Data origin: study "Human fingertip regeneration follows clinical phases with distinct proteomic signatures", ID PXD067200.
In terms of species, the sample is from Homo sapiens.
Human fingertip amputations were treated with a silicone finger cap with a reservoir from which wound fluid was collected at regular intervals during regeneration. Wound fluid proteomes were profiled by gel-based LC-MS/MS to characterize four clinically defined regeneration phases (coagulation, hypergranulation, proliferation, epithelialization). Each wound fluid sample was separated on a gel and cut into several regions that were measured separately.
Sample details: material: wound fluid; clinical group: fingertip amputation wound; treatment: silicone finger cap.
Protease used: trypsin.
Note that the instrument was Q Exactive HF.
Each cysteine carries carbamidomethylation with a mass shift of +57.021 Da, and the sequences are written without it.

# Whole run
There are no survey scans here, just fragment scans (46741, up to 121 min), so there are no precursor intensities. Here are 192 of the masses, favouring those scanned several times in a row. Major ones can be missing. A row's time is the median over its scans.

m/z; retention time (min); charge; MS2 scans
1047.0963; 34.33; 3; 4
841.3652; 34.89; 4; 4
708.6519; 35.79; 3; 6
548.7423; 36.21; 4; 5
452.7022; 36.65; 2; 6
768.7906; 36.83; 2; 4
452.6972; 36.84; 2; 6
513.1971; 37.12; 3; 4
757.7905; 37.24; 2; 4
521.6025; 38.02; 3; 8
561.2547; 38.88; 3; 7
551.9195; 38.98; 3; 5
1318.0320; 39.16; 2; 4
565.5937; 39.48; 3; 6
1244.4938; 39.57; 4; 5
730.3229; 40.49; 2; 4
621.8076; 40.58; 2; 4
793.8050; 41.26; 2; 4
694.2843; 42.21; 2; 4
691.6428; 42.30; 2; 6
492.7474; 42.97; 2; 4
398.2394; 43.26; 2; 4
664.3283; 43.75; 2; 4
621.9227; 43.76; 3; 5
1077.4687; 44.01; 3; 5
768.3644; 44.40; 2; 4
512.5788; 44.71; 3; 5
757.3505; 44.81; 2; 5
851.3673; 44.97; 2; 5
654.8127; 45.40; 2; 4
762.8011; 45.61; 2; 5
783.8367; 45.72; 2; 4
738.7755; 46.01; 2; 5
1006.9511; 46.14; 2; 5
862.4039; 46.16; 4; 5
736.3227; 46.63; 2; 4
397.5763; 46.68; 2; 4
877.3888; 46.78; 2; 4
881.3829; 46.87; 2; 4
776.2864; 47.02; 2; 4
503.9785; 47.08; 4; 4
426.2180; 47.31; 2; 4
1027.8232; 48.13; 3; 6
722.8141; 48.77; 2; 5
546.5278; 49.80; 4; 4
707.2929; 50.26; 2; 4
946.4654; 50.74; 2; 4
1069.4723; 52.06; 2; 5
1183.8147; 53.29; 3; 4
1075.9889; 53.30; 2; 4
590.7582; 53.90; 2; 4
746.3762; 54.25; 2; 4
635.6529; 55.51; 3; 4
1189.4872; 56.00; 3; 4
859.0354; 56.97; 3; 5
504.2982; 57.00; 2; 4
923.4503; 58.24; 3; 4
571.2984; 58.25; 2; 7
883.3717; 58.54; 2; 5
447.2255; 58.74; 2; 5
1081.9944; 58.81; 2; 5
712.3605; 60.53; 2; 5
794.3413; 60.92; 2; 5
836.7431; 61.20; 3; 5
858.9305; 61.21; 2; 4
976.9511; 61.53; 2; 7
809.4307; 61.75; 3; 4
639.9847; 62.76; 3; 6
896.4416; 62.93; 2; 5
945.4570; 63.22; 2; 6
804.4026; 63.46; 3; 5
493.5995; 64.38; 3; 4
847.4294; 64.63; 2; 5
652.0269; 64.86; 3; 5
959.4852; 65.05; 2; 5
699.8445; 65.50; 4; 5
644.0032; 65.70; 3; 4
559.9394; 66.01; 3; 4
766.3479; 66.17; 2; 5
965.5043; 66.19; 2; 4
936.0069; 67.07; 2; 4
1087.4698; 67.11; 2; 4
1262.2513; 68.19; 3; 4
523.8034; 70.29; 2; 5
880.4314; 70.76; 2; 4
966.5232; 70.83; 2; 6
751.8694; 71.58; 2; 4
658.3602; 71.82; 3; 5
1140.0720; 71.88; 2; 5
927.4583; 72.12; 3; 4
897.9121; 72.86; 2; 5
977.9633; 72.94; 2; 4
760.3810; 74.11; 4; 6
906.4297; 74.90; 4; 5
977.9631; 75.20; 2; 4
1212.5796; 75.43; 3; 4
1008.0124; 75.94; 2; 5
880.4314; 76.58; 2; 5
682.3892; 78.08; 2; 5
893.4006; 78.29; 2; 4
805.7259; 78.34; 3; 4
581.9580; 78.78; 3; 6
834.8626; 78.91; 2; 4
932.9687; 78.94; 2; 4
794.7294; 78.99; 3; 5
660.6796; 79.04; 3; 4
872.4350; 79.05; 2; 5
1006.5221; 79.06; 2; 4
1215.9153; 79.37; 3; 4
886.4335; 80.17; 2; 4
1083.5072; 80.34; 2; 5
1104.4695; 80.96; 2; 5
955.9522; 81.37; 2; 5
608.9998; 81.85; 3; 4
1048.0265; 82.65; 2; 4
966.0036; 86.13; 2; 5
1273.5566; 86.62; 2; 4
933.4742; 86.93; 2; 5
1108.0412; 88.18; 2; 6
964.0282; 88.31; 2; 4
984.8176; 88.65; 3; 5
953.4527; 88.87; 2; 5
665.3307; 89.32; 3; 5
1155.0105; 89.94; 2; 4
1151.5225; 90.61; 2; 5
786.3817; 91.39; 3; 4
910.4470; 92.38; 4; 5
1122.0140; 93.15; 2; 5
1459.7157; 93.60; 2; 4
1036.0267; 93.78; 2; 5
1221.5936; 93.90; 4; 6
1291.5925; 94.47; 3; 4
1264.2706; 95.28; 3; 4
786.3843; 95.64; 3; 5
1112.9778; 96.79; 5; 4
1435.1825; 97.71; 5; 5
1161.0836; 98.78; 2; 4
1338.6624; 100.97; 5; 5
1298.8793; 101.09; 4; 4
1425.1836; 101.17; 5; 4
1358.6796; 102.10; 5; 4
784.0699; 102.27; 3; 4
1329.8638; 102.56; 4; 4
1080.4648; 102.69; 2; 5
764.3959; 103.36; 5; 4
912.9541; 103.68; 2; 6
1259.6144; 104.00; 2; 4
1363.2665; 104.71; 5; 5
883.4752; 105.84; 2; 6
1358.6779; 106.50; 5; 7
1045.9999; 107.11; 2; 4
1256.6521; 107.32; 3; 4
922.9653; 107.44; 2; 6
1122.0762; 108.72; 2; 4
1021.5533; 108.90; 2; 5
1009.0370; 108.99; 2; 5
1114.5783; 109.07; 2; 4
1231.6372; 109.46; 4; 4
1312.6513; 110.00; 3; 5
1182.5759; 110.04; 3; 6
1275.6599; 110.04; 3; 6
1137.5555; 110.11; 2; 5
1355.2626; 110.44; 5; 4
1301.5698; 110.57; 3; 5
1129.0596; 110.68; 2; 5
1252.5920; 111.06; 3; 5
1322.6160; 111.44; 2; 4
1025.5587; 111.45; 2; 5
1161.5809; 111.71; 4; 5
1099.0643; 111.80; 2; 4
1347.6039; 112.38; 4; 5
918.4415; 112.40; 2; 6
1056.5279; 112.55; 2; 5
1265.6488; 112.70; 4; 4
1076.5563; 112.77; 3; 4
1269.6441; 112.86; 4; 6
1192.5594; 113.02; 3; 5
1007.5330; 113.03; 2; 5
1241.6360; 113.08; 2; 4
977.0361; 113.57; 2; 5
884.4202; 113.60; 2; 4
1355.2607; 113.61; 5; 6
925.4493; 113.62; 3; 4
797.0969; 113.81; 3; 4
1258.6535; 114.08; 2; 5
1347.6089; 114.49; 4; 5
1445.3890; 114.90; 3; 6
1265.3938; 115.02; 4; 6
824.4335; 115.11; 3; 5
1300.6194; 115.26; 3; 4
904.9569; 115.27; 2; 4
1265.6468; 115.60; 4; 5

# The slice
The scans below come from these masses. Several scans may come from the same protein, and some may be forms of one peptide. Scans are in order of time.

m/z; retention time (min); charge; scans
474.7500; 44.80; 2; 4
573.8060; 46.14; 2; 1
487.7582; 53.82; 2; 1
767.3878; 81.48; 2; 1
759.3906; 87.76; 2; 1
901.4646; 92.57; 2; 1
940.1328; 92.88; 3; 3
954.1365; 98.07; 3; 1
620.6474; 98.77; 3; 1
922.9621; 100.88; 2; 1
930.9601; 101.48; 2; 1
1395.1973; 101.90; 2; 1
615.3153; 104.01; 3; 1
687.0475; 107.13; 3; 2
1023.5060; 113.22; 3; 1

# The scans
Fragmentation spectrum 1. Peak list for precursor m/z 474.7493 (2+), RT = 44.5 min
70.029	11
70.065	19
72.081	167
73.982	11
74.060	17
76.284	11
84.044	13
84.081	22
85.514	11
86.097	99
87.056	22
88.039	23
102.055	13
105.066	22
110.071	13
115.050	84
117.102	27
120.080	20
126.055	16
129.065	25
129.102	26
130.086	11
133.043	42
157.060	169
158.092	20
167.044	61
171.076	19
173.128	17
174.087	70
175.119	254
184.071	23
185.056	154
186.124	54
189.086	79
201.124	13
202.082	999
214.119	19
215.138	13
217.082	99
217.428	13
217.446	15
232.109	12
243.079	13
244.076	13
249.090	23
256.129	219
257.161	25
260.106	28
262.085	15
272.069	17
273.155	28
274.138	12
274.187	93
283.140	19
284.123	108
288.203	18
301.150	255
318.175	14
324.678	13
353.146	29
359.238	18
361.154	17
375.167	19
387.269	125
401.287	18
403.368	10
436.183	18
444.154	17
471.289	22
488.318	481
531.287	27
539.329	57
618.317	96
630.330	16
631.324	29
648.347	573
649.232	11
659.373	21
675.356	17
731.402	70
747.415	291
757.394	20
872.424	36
Peak labels: {"y1": 175.119, "y2": 274.187, "y3": 387.269, "y4": 488.318, "y5": 648.347, "y5 2+": 324.678, "y6": 747.415, "b2": 202.082, "b3": 301.150, "y1-NH3": 158.092, "y2-NH3": 257.161, "y4-NH3": 471.289, "y5-NH3": 631.324, "b2-H2O": 184.071, "b2-NH3": 185.056, "b3-H2O": 283.140, "b3-NH3": 284.123, "b4-NH3": 444.154, "a2": 174.087, "a3": 273.155, "internal NV-CO": 186.124, "internal NV": 214.119, "internal TL": 215.138, "internal VC-CO": 232.109, "internal CT-H2O": 244.076, "internal VC": 260.106, "internal CT": 262.085, "internal VCT": 361.154, "internal CTL": 375.167, "imm(V)": 72.081, "imm(T)": 74.060, "imm(L/I)": 86.097, "imm(N)": 87.056, "imm(C(cam))": 133.043}
Peptide: SNVCTLVR
ID confidence: almost certain
From: Neutrophil elastase (ELANE, P08246)

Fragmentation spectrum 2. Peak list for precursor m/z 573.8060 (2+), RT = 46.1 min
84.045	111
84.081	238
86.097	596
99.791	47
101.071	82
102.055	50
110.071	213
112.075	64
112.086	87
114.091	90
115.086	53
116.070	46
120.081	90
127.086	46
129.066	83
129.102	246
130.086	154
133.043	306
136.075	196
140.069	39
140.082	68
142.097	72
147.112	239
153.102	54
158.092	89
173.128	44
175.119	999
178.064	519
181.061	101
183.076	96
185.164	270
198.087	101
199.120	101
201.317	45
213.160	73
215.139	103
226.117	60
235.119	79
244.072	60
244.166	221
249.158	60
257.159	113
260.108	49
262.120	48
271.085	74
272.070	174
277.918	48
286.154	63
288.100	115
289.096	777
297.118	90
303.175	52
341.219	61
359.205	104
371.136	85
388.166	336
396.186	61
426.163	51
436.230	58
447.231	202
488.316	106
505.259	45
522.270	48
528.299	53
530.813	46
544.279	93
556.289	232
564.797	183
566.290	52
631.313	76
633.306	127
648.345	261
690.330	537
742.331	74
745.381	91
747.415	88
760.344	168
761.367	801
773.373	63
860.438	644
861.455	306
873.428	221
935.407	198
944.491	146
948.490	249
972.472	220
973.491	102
Relative to scan 1, this peptide measures about 198.11 Da heavier. Recurring here: scan 1's y1, y4, y5 and y6.
Peak labels: {"y1": 175.119, "y4": 488.316, "y5": 648.345, "y6": 747.415, "y7": 861.455, "y8": 948.490, "b1": 199.120, "b2": 286.154, "b6": 760.344, "b7": 873.428, "y1-NH3": 158.092, "y2-NH3": 257.159, "y5-NH3": 631.313, "b6-H2O": 742.331, "prec-H2O 2+": 564.797, "imm(L/I)": 86.097, "imm(R-NH3)": 112.086, "imm(C(cam))": 133.043}
Peptide: (ac)-RSNVCTLVR
ID confidence: highly likely
From: Neutrophil elastase (ELANE, P08246)

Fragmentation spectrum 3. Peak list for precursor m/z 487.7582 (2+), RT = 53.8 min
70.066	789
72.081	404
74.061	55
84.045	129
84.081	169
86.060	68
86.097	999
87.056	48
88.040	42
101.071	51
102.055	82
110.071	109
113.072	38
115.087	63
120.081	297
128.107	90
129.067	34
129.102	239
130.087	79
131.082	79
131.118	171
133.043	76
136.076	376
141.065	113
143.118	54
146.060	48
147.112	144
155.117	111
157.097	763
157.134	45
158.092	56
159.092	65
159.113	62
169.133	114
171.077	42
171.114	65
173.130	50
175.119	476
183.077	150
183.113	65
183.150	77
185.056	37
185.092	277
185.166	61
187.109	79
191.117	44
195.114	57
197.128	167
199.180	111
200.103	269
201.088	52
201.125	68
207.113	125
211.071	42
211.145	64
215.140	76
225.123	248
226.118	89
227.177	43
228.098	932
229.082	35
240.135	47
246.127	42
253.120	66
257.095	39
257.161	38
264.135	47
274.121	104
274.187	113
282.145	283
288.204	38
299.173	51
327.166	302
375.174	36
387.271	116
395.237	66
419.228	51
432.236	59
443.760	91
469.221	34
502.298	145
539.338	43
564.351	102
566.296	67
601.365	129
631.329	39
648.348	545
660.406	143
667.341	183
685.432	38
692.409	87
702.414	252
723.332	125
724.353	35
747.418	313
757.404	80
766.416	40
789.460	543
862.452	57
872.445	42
Compared with scan 1, this peptide measures about 26.02 Da heavier. Recurring here: scan 1's y1, y2, y3, y5 and y6. Shifted by that mass: that scan's b2 to 228.098, b3 to 327.166.
Peak labels: {"y1": 175.119, "y2": 274.187, "y3": 387.271, "y5": 648.348, "y6": 747.418, "b2": 228.098, "b3": 327.166, "y1-NH3": 158.092, "y2-NH3": 257.161, "y5-NH3": 631.329, "b2-NH3": 211.071, "a1": 86.060, "a2": 200.103, "a3": 299.173, "imm(V)": 72.081, "imm(T)": 74.061, "imm(L/I)": 86.097, "imm(N)": 87.056, "imm(C(cam))": 133.043}
Peptide: (+26)-SNVCTLVR
ID confidence: more likely than not
From: Neutrophil elastase (ELANE, P08246), if the peptide is right

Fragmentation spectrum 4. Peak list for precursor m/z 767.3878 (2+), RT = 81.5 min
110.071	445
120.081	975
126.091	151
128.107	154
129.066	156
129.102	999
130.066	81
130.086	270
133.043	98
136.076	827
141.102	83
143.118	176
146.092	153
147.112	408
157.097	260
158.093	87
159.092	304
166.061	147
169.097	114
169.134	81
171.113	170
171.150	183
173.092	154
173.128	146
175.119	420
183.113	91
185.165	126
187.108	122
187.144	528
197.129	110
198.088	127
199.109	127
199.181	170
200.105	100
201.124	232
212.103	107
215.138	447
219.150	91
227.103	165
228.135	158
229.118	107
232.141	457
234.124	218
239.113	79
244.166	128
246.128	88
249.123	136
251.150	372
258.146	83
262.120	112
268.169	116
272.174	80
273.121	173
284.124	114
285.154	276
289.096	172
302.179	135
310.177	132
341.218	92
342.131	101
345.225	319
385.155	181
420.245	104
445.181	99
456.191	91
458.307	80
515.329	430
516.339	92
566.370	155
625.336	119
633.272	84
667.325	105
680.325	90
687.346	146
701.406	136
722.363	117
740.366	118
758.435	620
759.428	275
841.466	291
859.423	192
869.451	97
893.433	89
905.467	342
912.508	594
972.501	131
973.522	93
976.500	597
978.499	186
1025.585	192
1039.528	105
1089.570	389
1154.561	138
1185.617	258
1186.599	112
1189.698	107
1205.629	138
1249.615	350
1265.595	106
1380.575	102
Peak labels: {"y1": 175.119, "y2": 232.141, "y3": 345.225, "y4": 458.307, "y5": 515.329, "y6": 701.406, "y7": 758.435, "y8": 905.467, "y9": 976.500, "y10": 1089.570, "y11": 1249.615, "b2": 157.097, "b3": 285.154, "b4": 445.181, "y1-NH3": 158.093, "y8-CH4SO": 841.466, "y9-CH4SO": 912.508, "y10-CH4SO": 1025.585, "y11-CH4SO": 1185.617, "a2": 129.102, "internal GLLG": 341.218, "imm(C(cam))": 133.043, "imm(W)": 159.092}
Peptide: GVQCLAM(ox)GWGLLGR
ID confidence: almost certain
From: Neutrophil elastase (ELANE, P08246)

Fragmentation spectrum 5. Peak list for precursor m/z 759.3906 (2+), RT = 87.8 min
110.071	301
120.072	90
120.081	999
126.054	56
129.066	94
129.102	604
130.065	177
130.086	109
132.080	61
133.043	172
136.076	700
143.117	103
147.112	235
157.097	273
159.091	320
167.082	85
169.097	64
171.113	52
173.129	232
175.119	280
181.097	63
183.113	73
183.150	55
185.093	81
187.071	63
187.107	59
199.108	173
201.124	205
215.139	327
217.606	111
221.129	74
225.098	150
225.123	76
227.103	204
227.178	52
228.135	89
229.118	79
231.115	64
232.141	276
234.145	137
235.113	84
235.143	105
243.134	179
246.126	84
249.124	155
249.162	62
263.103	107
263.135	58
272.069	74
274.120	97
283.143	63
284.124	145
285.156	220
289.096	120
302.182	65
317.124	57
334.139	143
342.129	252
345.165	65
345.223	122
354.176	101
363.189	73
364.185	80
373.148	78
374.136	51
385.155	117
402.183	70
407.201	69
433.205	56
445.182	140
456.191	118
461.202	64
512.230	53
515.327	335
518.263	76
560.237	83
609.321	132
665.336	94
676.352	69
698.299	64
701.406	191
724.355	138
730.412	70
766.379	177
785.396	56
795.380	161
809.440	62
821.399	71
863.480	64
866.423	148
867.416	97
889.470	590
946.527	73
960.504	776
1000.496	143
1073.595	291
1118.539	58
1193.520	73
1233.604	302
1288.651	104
Against scan 4, this peptide measures about 15.99 Da lighter. Shared peaks include scan 4's b2, b3, b4, y1, y2, y3, y5 and y6. Shifted by that mass: that scan's y8 to 889.470, y9 to 960.504, y10 to 1073.595, y11 to 1233.604.
Peak labels: {"y1": 175.119, "y2": 232.141, "y3": 345.223, "y5": 515.327, "y6": 701.406, "y8": 889.470, "y9": 960.504, "y10": 1073.595, "y11": 1233.604, "b2": 157.097, "b3": 285.156, "b4": 445.182, "a2": 129.102, "imm(C(cam))": 133.043, "imm(W)": 159.091}
Peptide: GVQCLAMGWGLLGR
ID confidence: almost certain
From: Neutrophil elastase (ELANE, P08246)

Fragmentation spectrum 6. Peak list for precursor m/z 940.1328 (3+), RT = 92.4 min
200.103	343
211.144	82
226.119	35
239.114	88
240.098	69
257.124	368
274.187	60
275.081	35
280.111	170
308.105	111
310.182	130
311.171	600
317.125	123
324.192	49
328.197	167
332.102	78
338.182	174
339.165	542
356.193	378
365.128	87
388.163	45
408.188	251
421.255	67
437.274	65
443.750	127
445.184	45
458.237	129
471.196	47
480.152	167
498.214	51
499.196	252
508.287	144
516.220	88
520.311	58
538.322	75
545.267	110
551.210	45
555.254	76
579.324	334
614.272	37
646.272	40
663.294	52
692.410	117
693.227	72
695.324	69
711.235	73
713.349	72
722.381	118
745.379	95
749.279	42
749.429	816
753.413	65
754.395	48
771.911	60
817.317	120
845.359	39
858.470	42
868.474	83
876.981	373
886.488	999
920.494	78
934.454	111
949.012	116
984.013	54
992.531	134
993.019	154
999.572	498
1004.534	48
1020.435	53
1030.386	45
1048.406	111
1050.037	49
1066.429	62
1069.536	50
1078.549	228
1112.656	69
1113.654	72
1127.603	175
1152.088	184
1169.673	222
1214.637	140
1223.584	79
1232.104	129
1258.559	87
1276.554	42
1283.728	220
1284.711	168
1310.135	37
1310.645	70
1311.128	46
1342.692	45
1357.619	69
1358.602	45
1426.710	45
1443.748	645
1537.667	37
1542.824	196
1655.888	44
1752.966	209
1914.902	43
Peak labels: {"y2": 274.187, "y3": 421.255, "y4": 508.287, "y5": 579.324, "y6": 692.410, "y7": 749.429, "y8": 886.488, "y8 2+": 443.750, "y9": 999.572, "y10": 1112.656, "y11": 1169.673, "y12": 1283.728, "y13": 1443.748, "y13 2+": 722.381, "y14": 1542.824, "y14 2+": 771.911, "y15": 1655.888, "y16": 1752.966, "y16 2+": 876.981, "y17 2+": 920.494, "y18 2+": 949.012, "y19 2+": 992.531, "y20 2+": 1050.037, "y21 2+": 1078.549, "y22 2+": 1152.088, "y23 2+": 1232.104, "y25 2+": 1310.135, "b2": 200.103, "b3": 257.124, "b4": 356.193, "b5": 516.220, "b6": 663.294, "b11": 1066.429, "b13": 1276.554, "y8-H2O": 868.474, "y13-NH3": 1426.710, "y19-NH3 2+": 984.013, "y21-H2O 2+": 1069.536, "y23-NH3 2+": 1223.584, "b3-H2O": 239.114, "b3-NH3": 240.098, "b4-H2O": 338.182, "b4-NH3": 339.165, "b5-H2O": 498.214, "b5-NH3": 499.196, "b6-NH3": 646.272, "b8-H2O": 817.317, "b11-H2O": 1048.406, "b13-H2O": 1258.559, "b14-H2O": 1357.619, "b14-NH3": 1358.602, "b19-H2O": 1914.902, "a4": 328.197, "prec-NH3 3+": 934.454, "internal PL": 211.144, "internal CN": 275.081, "internal CF-CO": 280.111, "internal CF": 308.105, "internal GVC": 317.125, "internal CNG": 332.102, "internal CFG": 365.128, "internal AGVC": 388.163, "internal CNGL": 445.184, "internal CFGD": 480.152, "y10 M+1": 1113.654, "y25 2+ M+1": 1310.645}
Peptide: QAGVCFGDSGSPLVCNGLIHGIASFVR
ID confidence: almost certain
From: Neutrophil elastase (ELANE, P08246)

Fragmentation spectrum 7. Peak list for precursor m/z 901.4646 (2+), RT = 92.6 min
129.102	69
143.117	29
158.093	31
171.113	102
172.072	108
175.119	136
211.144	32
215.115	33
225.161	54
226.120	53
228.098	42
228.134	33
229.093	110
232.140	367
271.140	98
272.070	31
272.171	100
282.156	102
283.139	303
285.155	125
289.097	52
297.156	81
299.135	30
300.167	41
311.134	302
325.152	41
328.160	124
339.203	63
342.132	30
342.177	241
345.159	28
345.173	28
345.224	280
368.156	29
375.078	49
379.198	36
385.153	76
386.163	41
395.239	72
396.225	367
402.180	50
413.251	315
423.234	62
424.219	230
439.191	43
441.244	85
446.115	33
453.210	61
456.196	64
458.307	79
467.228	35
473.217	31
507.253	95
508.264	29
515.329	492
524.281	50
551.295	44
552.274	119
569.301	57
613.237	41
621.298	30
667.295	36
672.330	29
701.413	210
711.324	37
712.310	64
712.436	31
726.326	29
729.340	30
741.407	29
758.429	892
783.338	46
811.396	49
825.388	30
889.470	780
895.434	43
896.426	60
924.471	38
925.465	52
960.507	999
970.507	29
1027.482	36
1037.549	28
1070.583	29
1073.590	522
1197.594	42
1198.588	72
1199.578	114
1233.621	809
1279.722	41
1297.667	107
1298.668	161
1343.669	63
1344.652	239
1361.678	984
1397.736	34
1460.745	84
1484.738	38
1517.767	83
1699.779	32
Against scan 5, the neutral mass is about 284.15 Da heavier. The peaks in common include that scan's y2, y3, y5, y6, y8, y9, y10 and y11. Moved by the same mass: scan 5's b2 to 441.244 (b5 here), b3 to 569.301 (b6 here), b4 to 729.340 (b7 here).
Peak labels: {"y1": 175.119, "y2": 232.140, "y3": 345.224, "y4": 458.307, "y5": 515.329, "y6": 701.413, "y7": 758.429, "y8": 889.470, "y9": 960.507, "y10": 1073.590, "y11": 1233.621, "y12": 1361.678, "y13": 1460.745, "y14": 1517.767, "b2": 171.113, "b3": 285.155, "b4": 342.177, "b5": 441.244, "b6": 569.301, "b7": 729.340, "y1-NH3": 158.093, "y2-NH3": 215.115, "y7-NH3": 741.407, "y12-NH3": 1344.652, "b4-NH3": 325.152, "b5-H2O": 423.234, "b5-NH3": 424.219, "b6-H2O": 551.295, "b6-NH3": 552.274, "b7-H2O": 711.324, "b7-NH3": 712.310, "b8-NH3": 825.388, "b9-NH3": 896.426, "a2": 143.117, "a5": 413.251, "internal GN": 172.072, "internal VQ": 228.134, "internal GNG": 229.093, "internal NGV": 271.140, "internal QC": 289.097, "internal GNGV": 328.160, "internal CLA": 345.159, "internal QCL": 402.180, "internal QCLA": 473.217}
Peptide: LGNGVQCLAMGWGLLGR
ID confidence: almost certain
From: Neutrophil elastase (ELANE, P08246)

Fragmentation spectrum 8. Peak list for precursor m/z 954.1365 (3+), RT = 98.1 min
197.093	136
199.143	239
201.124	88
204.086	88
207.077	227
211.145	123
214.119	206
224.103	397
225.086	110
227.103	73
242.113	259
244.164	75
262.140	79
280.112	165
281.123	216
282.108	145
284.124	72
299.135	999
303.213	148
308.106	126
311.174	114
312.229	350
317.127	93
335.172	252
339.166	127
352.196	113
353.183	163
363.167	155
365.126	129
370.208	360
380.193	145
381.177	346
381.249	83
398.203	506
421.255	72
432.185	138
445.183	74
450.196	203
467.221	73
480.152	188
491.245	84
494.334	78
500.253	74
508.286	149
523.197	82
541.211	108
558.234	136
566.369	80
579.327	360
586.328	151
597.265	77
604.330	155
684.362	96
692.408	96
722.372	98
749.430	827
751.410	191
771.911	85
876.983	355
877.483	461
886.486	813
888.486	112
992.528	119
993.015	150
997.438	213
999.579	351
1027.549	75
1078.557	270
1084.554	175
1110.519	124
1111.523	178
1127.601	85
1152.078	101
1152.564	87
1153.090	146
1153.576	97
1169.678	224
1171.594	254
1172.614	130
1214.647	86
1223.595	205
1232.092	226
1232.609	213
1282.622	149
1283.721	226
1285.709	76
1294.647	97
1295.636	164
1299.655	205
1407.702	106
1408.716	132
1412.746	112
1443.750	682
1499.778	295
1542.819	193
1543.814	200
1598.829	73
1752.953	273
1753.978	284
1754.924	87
Against scan 6, the neutral mass is about 42.01 Da heavier. The peaks in common include scan 6's y14, y14 2+, y16, y16 2+, y19 2+, y21 2+, y22 2+ and y23 2+. Shifted by that mass: scan 6's b2 to 242.113, b3 to 299.135, b4 to 398.203, b5 to 558.234.
Peak labels: {"y3": 421.255, "y4": 508.286, "y5": 579.327, "y6": 692.408, "y7": 749.430, "y8": 886.486, "y9": 999.579, "y11": 1169.678, "y12": 1283.721, "y13": 1443.750, "y13 2+": 722.372, "y14": 1542.819, "y14 2+": 771.911, "y16": 1752.953, "y16 2+": 876.983, "y19 2+": 992.528, "y21 2+": 1078.557, "y22 2+": 1152.078, "y23 2+": 1232.092, "b2": 242.113, "b3": 299.135, "b4": 398.203, "b5": 558.234, "y23-NH3 2+": 1223.595, "b2-H2O": 224.103, "b2-NH3": 225.086, "b3-H2O": 281.123, "b3-NH3": 282.108, "b4-H2O": 380.193, "b4-NH3": 381.177, "b5-NH3": 541.211, "a2": 214.119, "a4": 370.208, "internal PL": 211.145, "internal CF-CO": 280.112, "internal CF": 308.106, "internal GVC": 317.127, "internal CFG": 365.126, "internal CNGL": 445.183, "internal CFGD": 480.152, "y16 2+ M+1": 877.483, "y14 M+1": 1543.814}
Peptide: (ac)-QAGVCFGDSGSPLVCNGLIHGIASFVR
ID confidence: about even
From: Neutrophil elastase (ELANE, P08246), if the peptide is right

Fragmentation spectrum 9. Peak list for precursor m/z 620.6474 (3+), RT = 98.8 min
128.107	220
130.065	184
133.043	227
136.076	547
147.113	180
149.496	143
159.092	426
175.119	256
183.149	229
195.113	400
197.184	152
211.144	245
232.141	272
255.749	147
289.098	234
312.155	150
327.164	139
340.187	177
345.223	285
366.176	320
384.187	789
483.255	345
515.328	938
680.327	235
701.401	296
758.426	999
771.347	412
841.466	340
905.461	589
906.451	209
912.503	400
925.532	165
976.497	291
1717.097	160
Compared with scan 7, this peptide measures about 58.01 Da heavier. Recurring here: that scan's y1, y2, y3, y5, y6 and y7.
Peak labels: {"y1": 175.119, "y2": 232.141, "y3": 345.223, "y5": 515.328, "y6": 701.401, "y7": 758.426, "y8": 905.461, "y9": 976.497, "b3": 327.164, "b4": 384.187, "b5": 483.255, "b7": 771.347, "y8-CH4SO": 841.466, "y9-CH4SO": 912.503, "b2-H2O": 195.113, "b4-H2O": 366.176, "a1": 128.107, "internal QC": 289.098, "imm(C(cam))": 133.043, "imm(W)": 159.092}
Peptide: (ac)-LGNGVQCLAM(ox)GWGLLGR
ID confidence: highly likely
From: Neutrophil elastase (ELANE, P08246)

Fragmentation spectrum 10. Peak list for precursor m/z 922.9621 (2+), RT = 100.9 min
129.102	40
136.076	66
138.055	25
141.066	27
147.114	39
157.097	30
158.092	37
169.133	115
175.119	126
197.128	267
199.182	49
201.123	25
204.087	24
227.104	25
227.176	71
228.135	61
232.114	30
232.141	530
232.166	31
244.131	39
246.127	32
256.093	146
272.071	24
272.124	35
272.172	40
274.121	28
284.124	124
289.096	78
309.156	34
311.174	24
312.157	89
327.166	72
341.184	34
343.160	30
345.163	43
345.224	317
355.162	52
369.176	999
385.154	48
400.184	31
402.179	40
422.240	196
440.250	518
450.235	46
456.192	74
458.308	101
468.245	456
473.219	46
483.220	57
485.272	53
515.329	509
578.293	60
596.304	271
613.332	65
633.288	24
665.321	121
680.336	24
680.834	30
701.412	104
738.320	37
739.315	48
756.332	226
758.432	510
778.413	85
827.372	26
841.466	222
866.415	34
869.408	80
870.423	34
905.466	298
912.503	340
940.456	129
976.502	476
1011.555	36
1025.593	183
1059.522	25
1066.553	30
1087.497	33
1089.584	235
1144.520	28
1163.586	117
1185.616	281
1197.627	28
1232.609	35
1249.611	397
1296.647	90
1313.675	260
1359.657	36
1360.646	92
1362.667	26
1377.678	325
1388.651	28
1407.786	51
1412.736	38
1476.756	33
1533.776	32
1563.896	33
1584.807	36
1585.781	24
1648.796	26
Compared with scan 7, this peptide measures about 42.99 Da heavier. Shared peaks include that scan's y1, y2, y3, y4, y5, y6 and y7.
Peak labels: {"y1": 175.119, "y2": 232.141, "y3": 345.224, "y4": 458.308, "y5": 515.329, "y6": 701.412, "y7": 758.432, "b1": 157.097, "b10": 1087.497, "b11": 1144.520, "y1-NH3": 158.092, "a1": 129.102}
Peptide: (carb)-LGNGVQCLAMGWGLLGR
ID confidence: highly likely
From: Neutrophil elastase (ELANE, P08246)

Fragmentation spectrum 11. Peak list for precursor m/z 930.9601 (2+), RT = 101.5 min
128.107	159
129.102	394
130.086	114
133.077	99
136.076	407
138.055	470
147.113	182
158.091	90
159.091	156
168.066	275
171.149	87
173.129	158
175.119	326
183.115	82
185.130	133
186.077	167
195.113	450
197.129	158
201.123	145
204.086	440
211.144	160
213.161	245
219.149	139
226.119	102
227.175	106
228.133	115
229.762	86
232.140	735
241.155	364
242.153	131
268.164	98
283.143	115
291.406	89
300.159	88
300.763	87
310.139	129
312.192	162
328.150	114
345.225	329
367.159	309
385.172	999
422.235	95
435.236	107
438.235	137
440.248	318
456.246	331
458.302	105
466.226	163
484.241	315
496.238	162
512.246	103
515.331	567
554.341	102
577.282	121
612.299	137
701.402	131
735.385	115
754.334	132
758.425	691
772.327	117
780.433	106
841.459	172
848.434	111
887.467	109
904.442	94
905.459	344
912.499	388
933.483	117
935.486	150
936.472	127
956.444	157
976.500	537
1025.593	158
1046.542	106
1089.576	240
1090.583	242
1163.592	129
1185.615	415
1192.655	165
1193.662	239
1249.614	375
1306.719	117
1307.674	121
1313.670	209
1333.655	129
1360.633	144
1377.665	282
Compared with scan 10, the neutral mass is about 16.00 Da heavier. Recurring here: scan 10's y1, y2, y3, y4, y5, y6 and y7.
Peak labels: {"y1": 175.119, "y2": 232.140, "y3": 345.225, "y4": 458.302, "y5": 515.331, "y6": 701.402, "y7": 758.425, "y8": 905.459, "y9": 976.500, "y10": 1089.576, "y11": 1249.614, "y12": 1377.665, "b5": 484.241, "b6": 612.299, "b7": 772.327, "b9": 956.444, "y1-NH3": 158.091, "y8-CH4SO": 841.459, "y9-CH4SO": 912.499, "y11-CH4SO": 1185.615, "y12-CH4SO": 1313.670, "y12-NH3": 1360.633, "b7-H2O": 754.334, "a1": 129.102, "a3": 300.159, "imm(W)": 159.091, "y10 M+1": 1090.583}
Peptide: (carb)-LGNGVQCLAM(ox)GWGLLGR
ID confidence: more likely than not
From: Neutrophil elastase (ELANE, P08246), if the peptide is right

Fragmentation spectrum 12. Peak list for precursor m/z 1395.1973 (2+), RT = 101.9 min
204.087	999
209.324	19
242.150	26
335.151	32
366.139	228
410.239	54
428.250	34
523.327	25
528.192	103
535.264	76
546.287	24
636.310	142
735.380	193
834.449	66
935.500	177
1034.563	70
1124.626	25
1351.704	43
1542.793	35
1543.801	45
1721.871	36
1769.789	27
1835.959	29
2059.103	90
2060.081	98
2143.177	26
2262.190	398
Peak labels: {"y2": 335.151, "y4": 535.264, "y5": 636.310, "y6": 735.380, "y7": 834.449, "y8": 935.500, "y9": 1034.563, "b3": 242.150, "b5": 428.250, "b11": 1124.626, "b5-H2O": 410.239, "b6-H2O": 523.327, "oxonium HexNAc": 204.087, "oxonium HexHexNAc": 366.139, "oxonium Hex2HexNAc": 528.192, "Y0": 2059.103, "Y1": 2262.190}
Peptide: GIASVLQELN(HexNAc2Hex2)VTVVTSLCR
ID confidence: highly likely
From: Neutrophil elastase (ELANE, P08246)

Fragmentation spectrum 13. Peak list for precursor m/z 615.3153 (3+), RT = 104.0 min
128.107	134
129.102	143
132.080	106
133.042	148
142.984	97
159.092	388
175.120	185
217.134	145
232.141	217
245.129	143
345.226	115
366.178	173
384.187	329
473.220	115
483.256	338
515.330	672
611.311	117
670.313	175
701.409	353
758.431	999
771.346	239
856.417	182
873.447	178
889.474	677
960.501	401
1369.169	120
Relative to scan 9, this peptide measures about 16.00 Da lighter. Shared peaks include that scan's b5, b7, y1, y2, y3, y5, y6 and y7. Shifted by that mass: that scan's y8 to 889.474, y9 to 960.501.
Peak labels: {"y1": 175.120, "y2": 232.141, "y3": 345.226, "y5": 515.330, "y6": 701.409, "y7": 758.431, "y8": 889.474, "y9": 960.501, "b4": 384.187, "b5": 483.256, "b6": 611.311, "b7": 771.346, "b4-H2O": 366.178, "a1": 128.107, "internal QCLA": 473.220, "imm(C(cam))": 133.042, "imm(W)": 159.092}
Peptide: (ac)-LGNGVQCLAMGWGLLGR
ID confidence: more likely than not
From: Neutrophil elastase (ELANE, P08246), if the peptide is right

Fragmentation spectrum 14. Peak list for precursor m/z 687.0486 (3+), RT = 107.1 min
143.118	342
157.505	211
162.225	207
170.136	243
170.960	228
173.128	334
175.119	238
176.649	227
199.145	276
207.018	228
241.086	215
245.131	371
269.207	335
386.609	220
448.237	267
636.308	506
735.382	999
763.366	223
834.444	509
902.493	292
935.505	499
Peak labels: {"y1": 175.119, "y3": 448.237, "y5": 636.308, "y6": 735.382, "y7": 834.444, "y8": 935.505, "a2": 143.118, "internal VV": 199.145}
Peptide: GIASVLQELNVTVVTSLCR
ID confidence: highly likely
From: Neutrophil elastase (ELANE, P08246)

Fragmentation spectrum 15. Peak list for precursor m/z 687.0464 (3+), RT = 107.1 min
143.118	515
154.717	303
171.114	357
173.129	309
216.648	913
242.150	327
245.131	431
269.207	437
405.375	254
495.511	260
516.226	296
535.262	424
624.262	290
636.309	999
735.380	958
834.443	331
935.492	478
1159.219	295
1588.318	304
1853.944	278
Same precursor as scan 14 and at about the same time. Recurring here: scan 14's y5, y6, y7 and y8.
Peak labels: {"y4": 535.262, "y5": 636.309, "y6": 735.380, "y7": 834.443, "y8": 935.492, "b2": 171.114, "b3": 242.150, "a2": 143.118}
Peptide: GIASVLQELNVTVVTSLCR
ID confidence: highly likely
From: Neutrophil elastase (ELANE, P08246)

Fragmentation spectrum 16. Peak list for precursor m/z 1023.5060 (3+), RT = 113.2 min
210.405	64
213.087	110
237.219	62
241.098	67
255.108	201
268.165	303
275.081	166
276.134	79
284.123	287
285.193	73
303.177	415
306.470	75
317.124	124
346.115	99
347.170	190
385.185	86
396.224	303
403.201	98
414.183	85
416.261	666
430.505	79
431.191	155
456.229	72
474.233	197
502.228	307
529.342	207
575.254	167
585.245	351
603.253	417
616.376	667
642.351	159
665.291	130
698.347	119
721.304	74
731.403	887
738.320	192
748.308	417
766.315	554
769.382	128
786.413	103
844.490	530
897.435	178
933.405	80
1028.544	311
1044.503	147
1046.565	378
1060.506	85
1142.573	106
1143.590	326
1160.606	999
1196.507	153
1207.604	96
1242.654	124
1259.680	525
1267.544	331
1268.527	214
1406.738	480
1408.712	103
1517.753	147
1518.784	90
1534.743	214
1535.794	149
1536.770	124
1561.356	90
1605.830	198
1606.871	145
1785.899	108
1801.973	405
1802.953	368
Peak labels: {"y2": 303.177, "y3": 416.261, "y4": 529.342, "y5": 616.376, "y6": 731.403, "y7": 844.490, "y8": 1046.565, "y9": 1160.606, "y10": 1259.680, "y11": 1406.738, "y13": 1605.830, "y15": 1801.973, "b3": 275.081, "b4": 346.115, "b7": 603.253, "b8": 766.315, "b12": 1196.507, "b13": 1267.544, "y8-H2O": 1028.544, "y9-NH3": 1143.590, "y10-NH3": 1242.654, "y12-NH3": 1517.753, "b7-H2O": 585.245, "b8-H2O": 748.308, "a8": 738.320, "prec 2+": 1534.743, "internal PD": 213.087, "internal APV": 268.165, "internal QF": 276.134, "internal PDA": 284.123, "internal NW(ox)": 317.124, "internal AQF": 347.170, "internal PVAQ": 396.224, "internal W(ox)ID": 431.191, "internal PDAFA": 502.228}
Peptide: GGCASGLYPDAFAPVAQFVNW(ox)IDSIIQR
ID confidence: highly likely
From: Neutrophil elastase (ELANE, P08246)

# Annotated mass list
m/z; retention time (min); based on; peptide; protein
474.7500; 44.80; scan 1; SNVCTLVR; ELANE
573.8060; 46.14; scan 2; (ac)-RSNVCTLVR; ELANE
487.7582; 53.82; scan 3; (+26)-SNVCTLVR (uncertain); ELANE, if the peptide is right
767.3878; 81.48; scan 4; GVQCLAM(ox)GWGLLGR; ELANE
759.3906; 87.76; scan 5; GVQCLAMGWGLLGR; ELANE
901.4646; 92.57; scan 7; LGNGVQCLAMGWGLLGR; ELANE
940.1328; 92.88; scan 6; QAGVCFGDSGSPLVCNGLIHGIASFVR; ELANE
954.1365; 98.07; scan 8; (ac)-QAGVCFGDSGSPLVCNGLIHGIASFVR (uncertain); ELANE, if the peptide is right
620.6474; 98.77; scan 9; (ac)-LGNGVQCLAM(ox)GWGLLGR; ELANE
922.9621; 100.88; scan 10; (carb)-LGNGVQCLAMGWGLLGR; ELANE
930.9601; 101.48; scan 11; (carb)-LGNGVQCLAM(ox)GWGLLGR (uncertain); ELANE, if the peptide is right
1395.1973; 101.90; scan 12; GIASVLQELN(HexNAc2Hex2)VTVVTSLCR; ELANE
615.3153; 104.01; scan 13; (ac)-LGNGVQCLAMGWGLLGR (uncertain); ELANE, if the peptide is right
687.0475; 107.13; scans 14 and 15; GIASVLQELNVTVVTSLCR; ELANE
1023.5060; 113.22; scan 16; GGCASGLYPDAFAPVAQFVNW(ox)IDSIIQR; ELANE

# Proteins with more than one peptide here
- Scans 1, 2, 4, 5, 6, 7, 9, 10, 12, 14, 15 and 16: 7 peptides of Neutrophil elastase (ELANE, P08246). These scans cover residues 145-161, 164-191 and 194-248 of its 267 residues. Scans 3, 8, 11 and 13 may belong here too.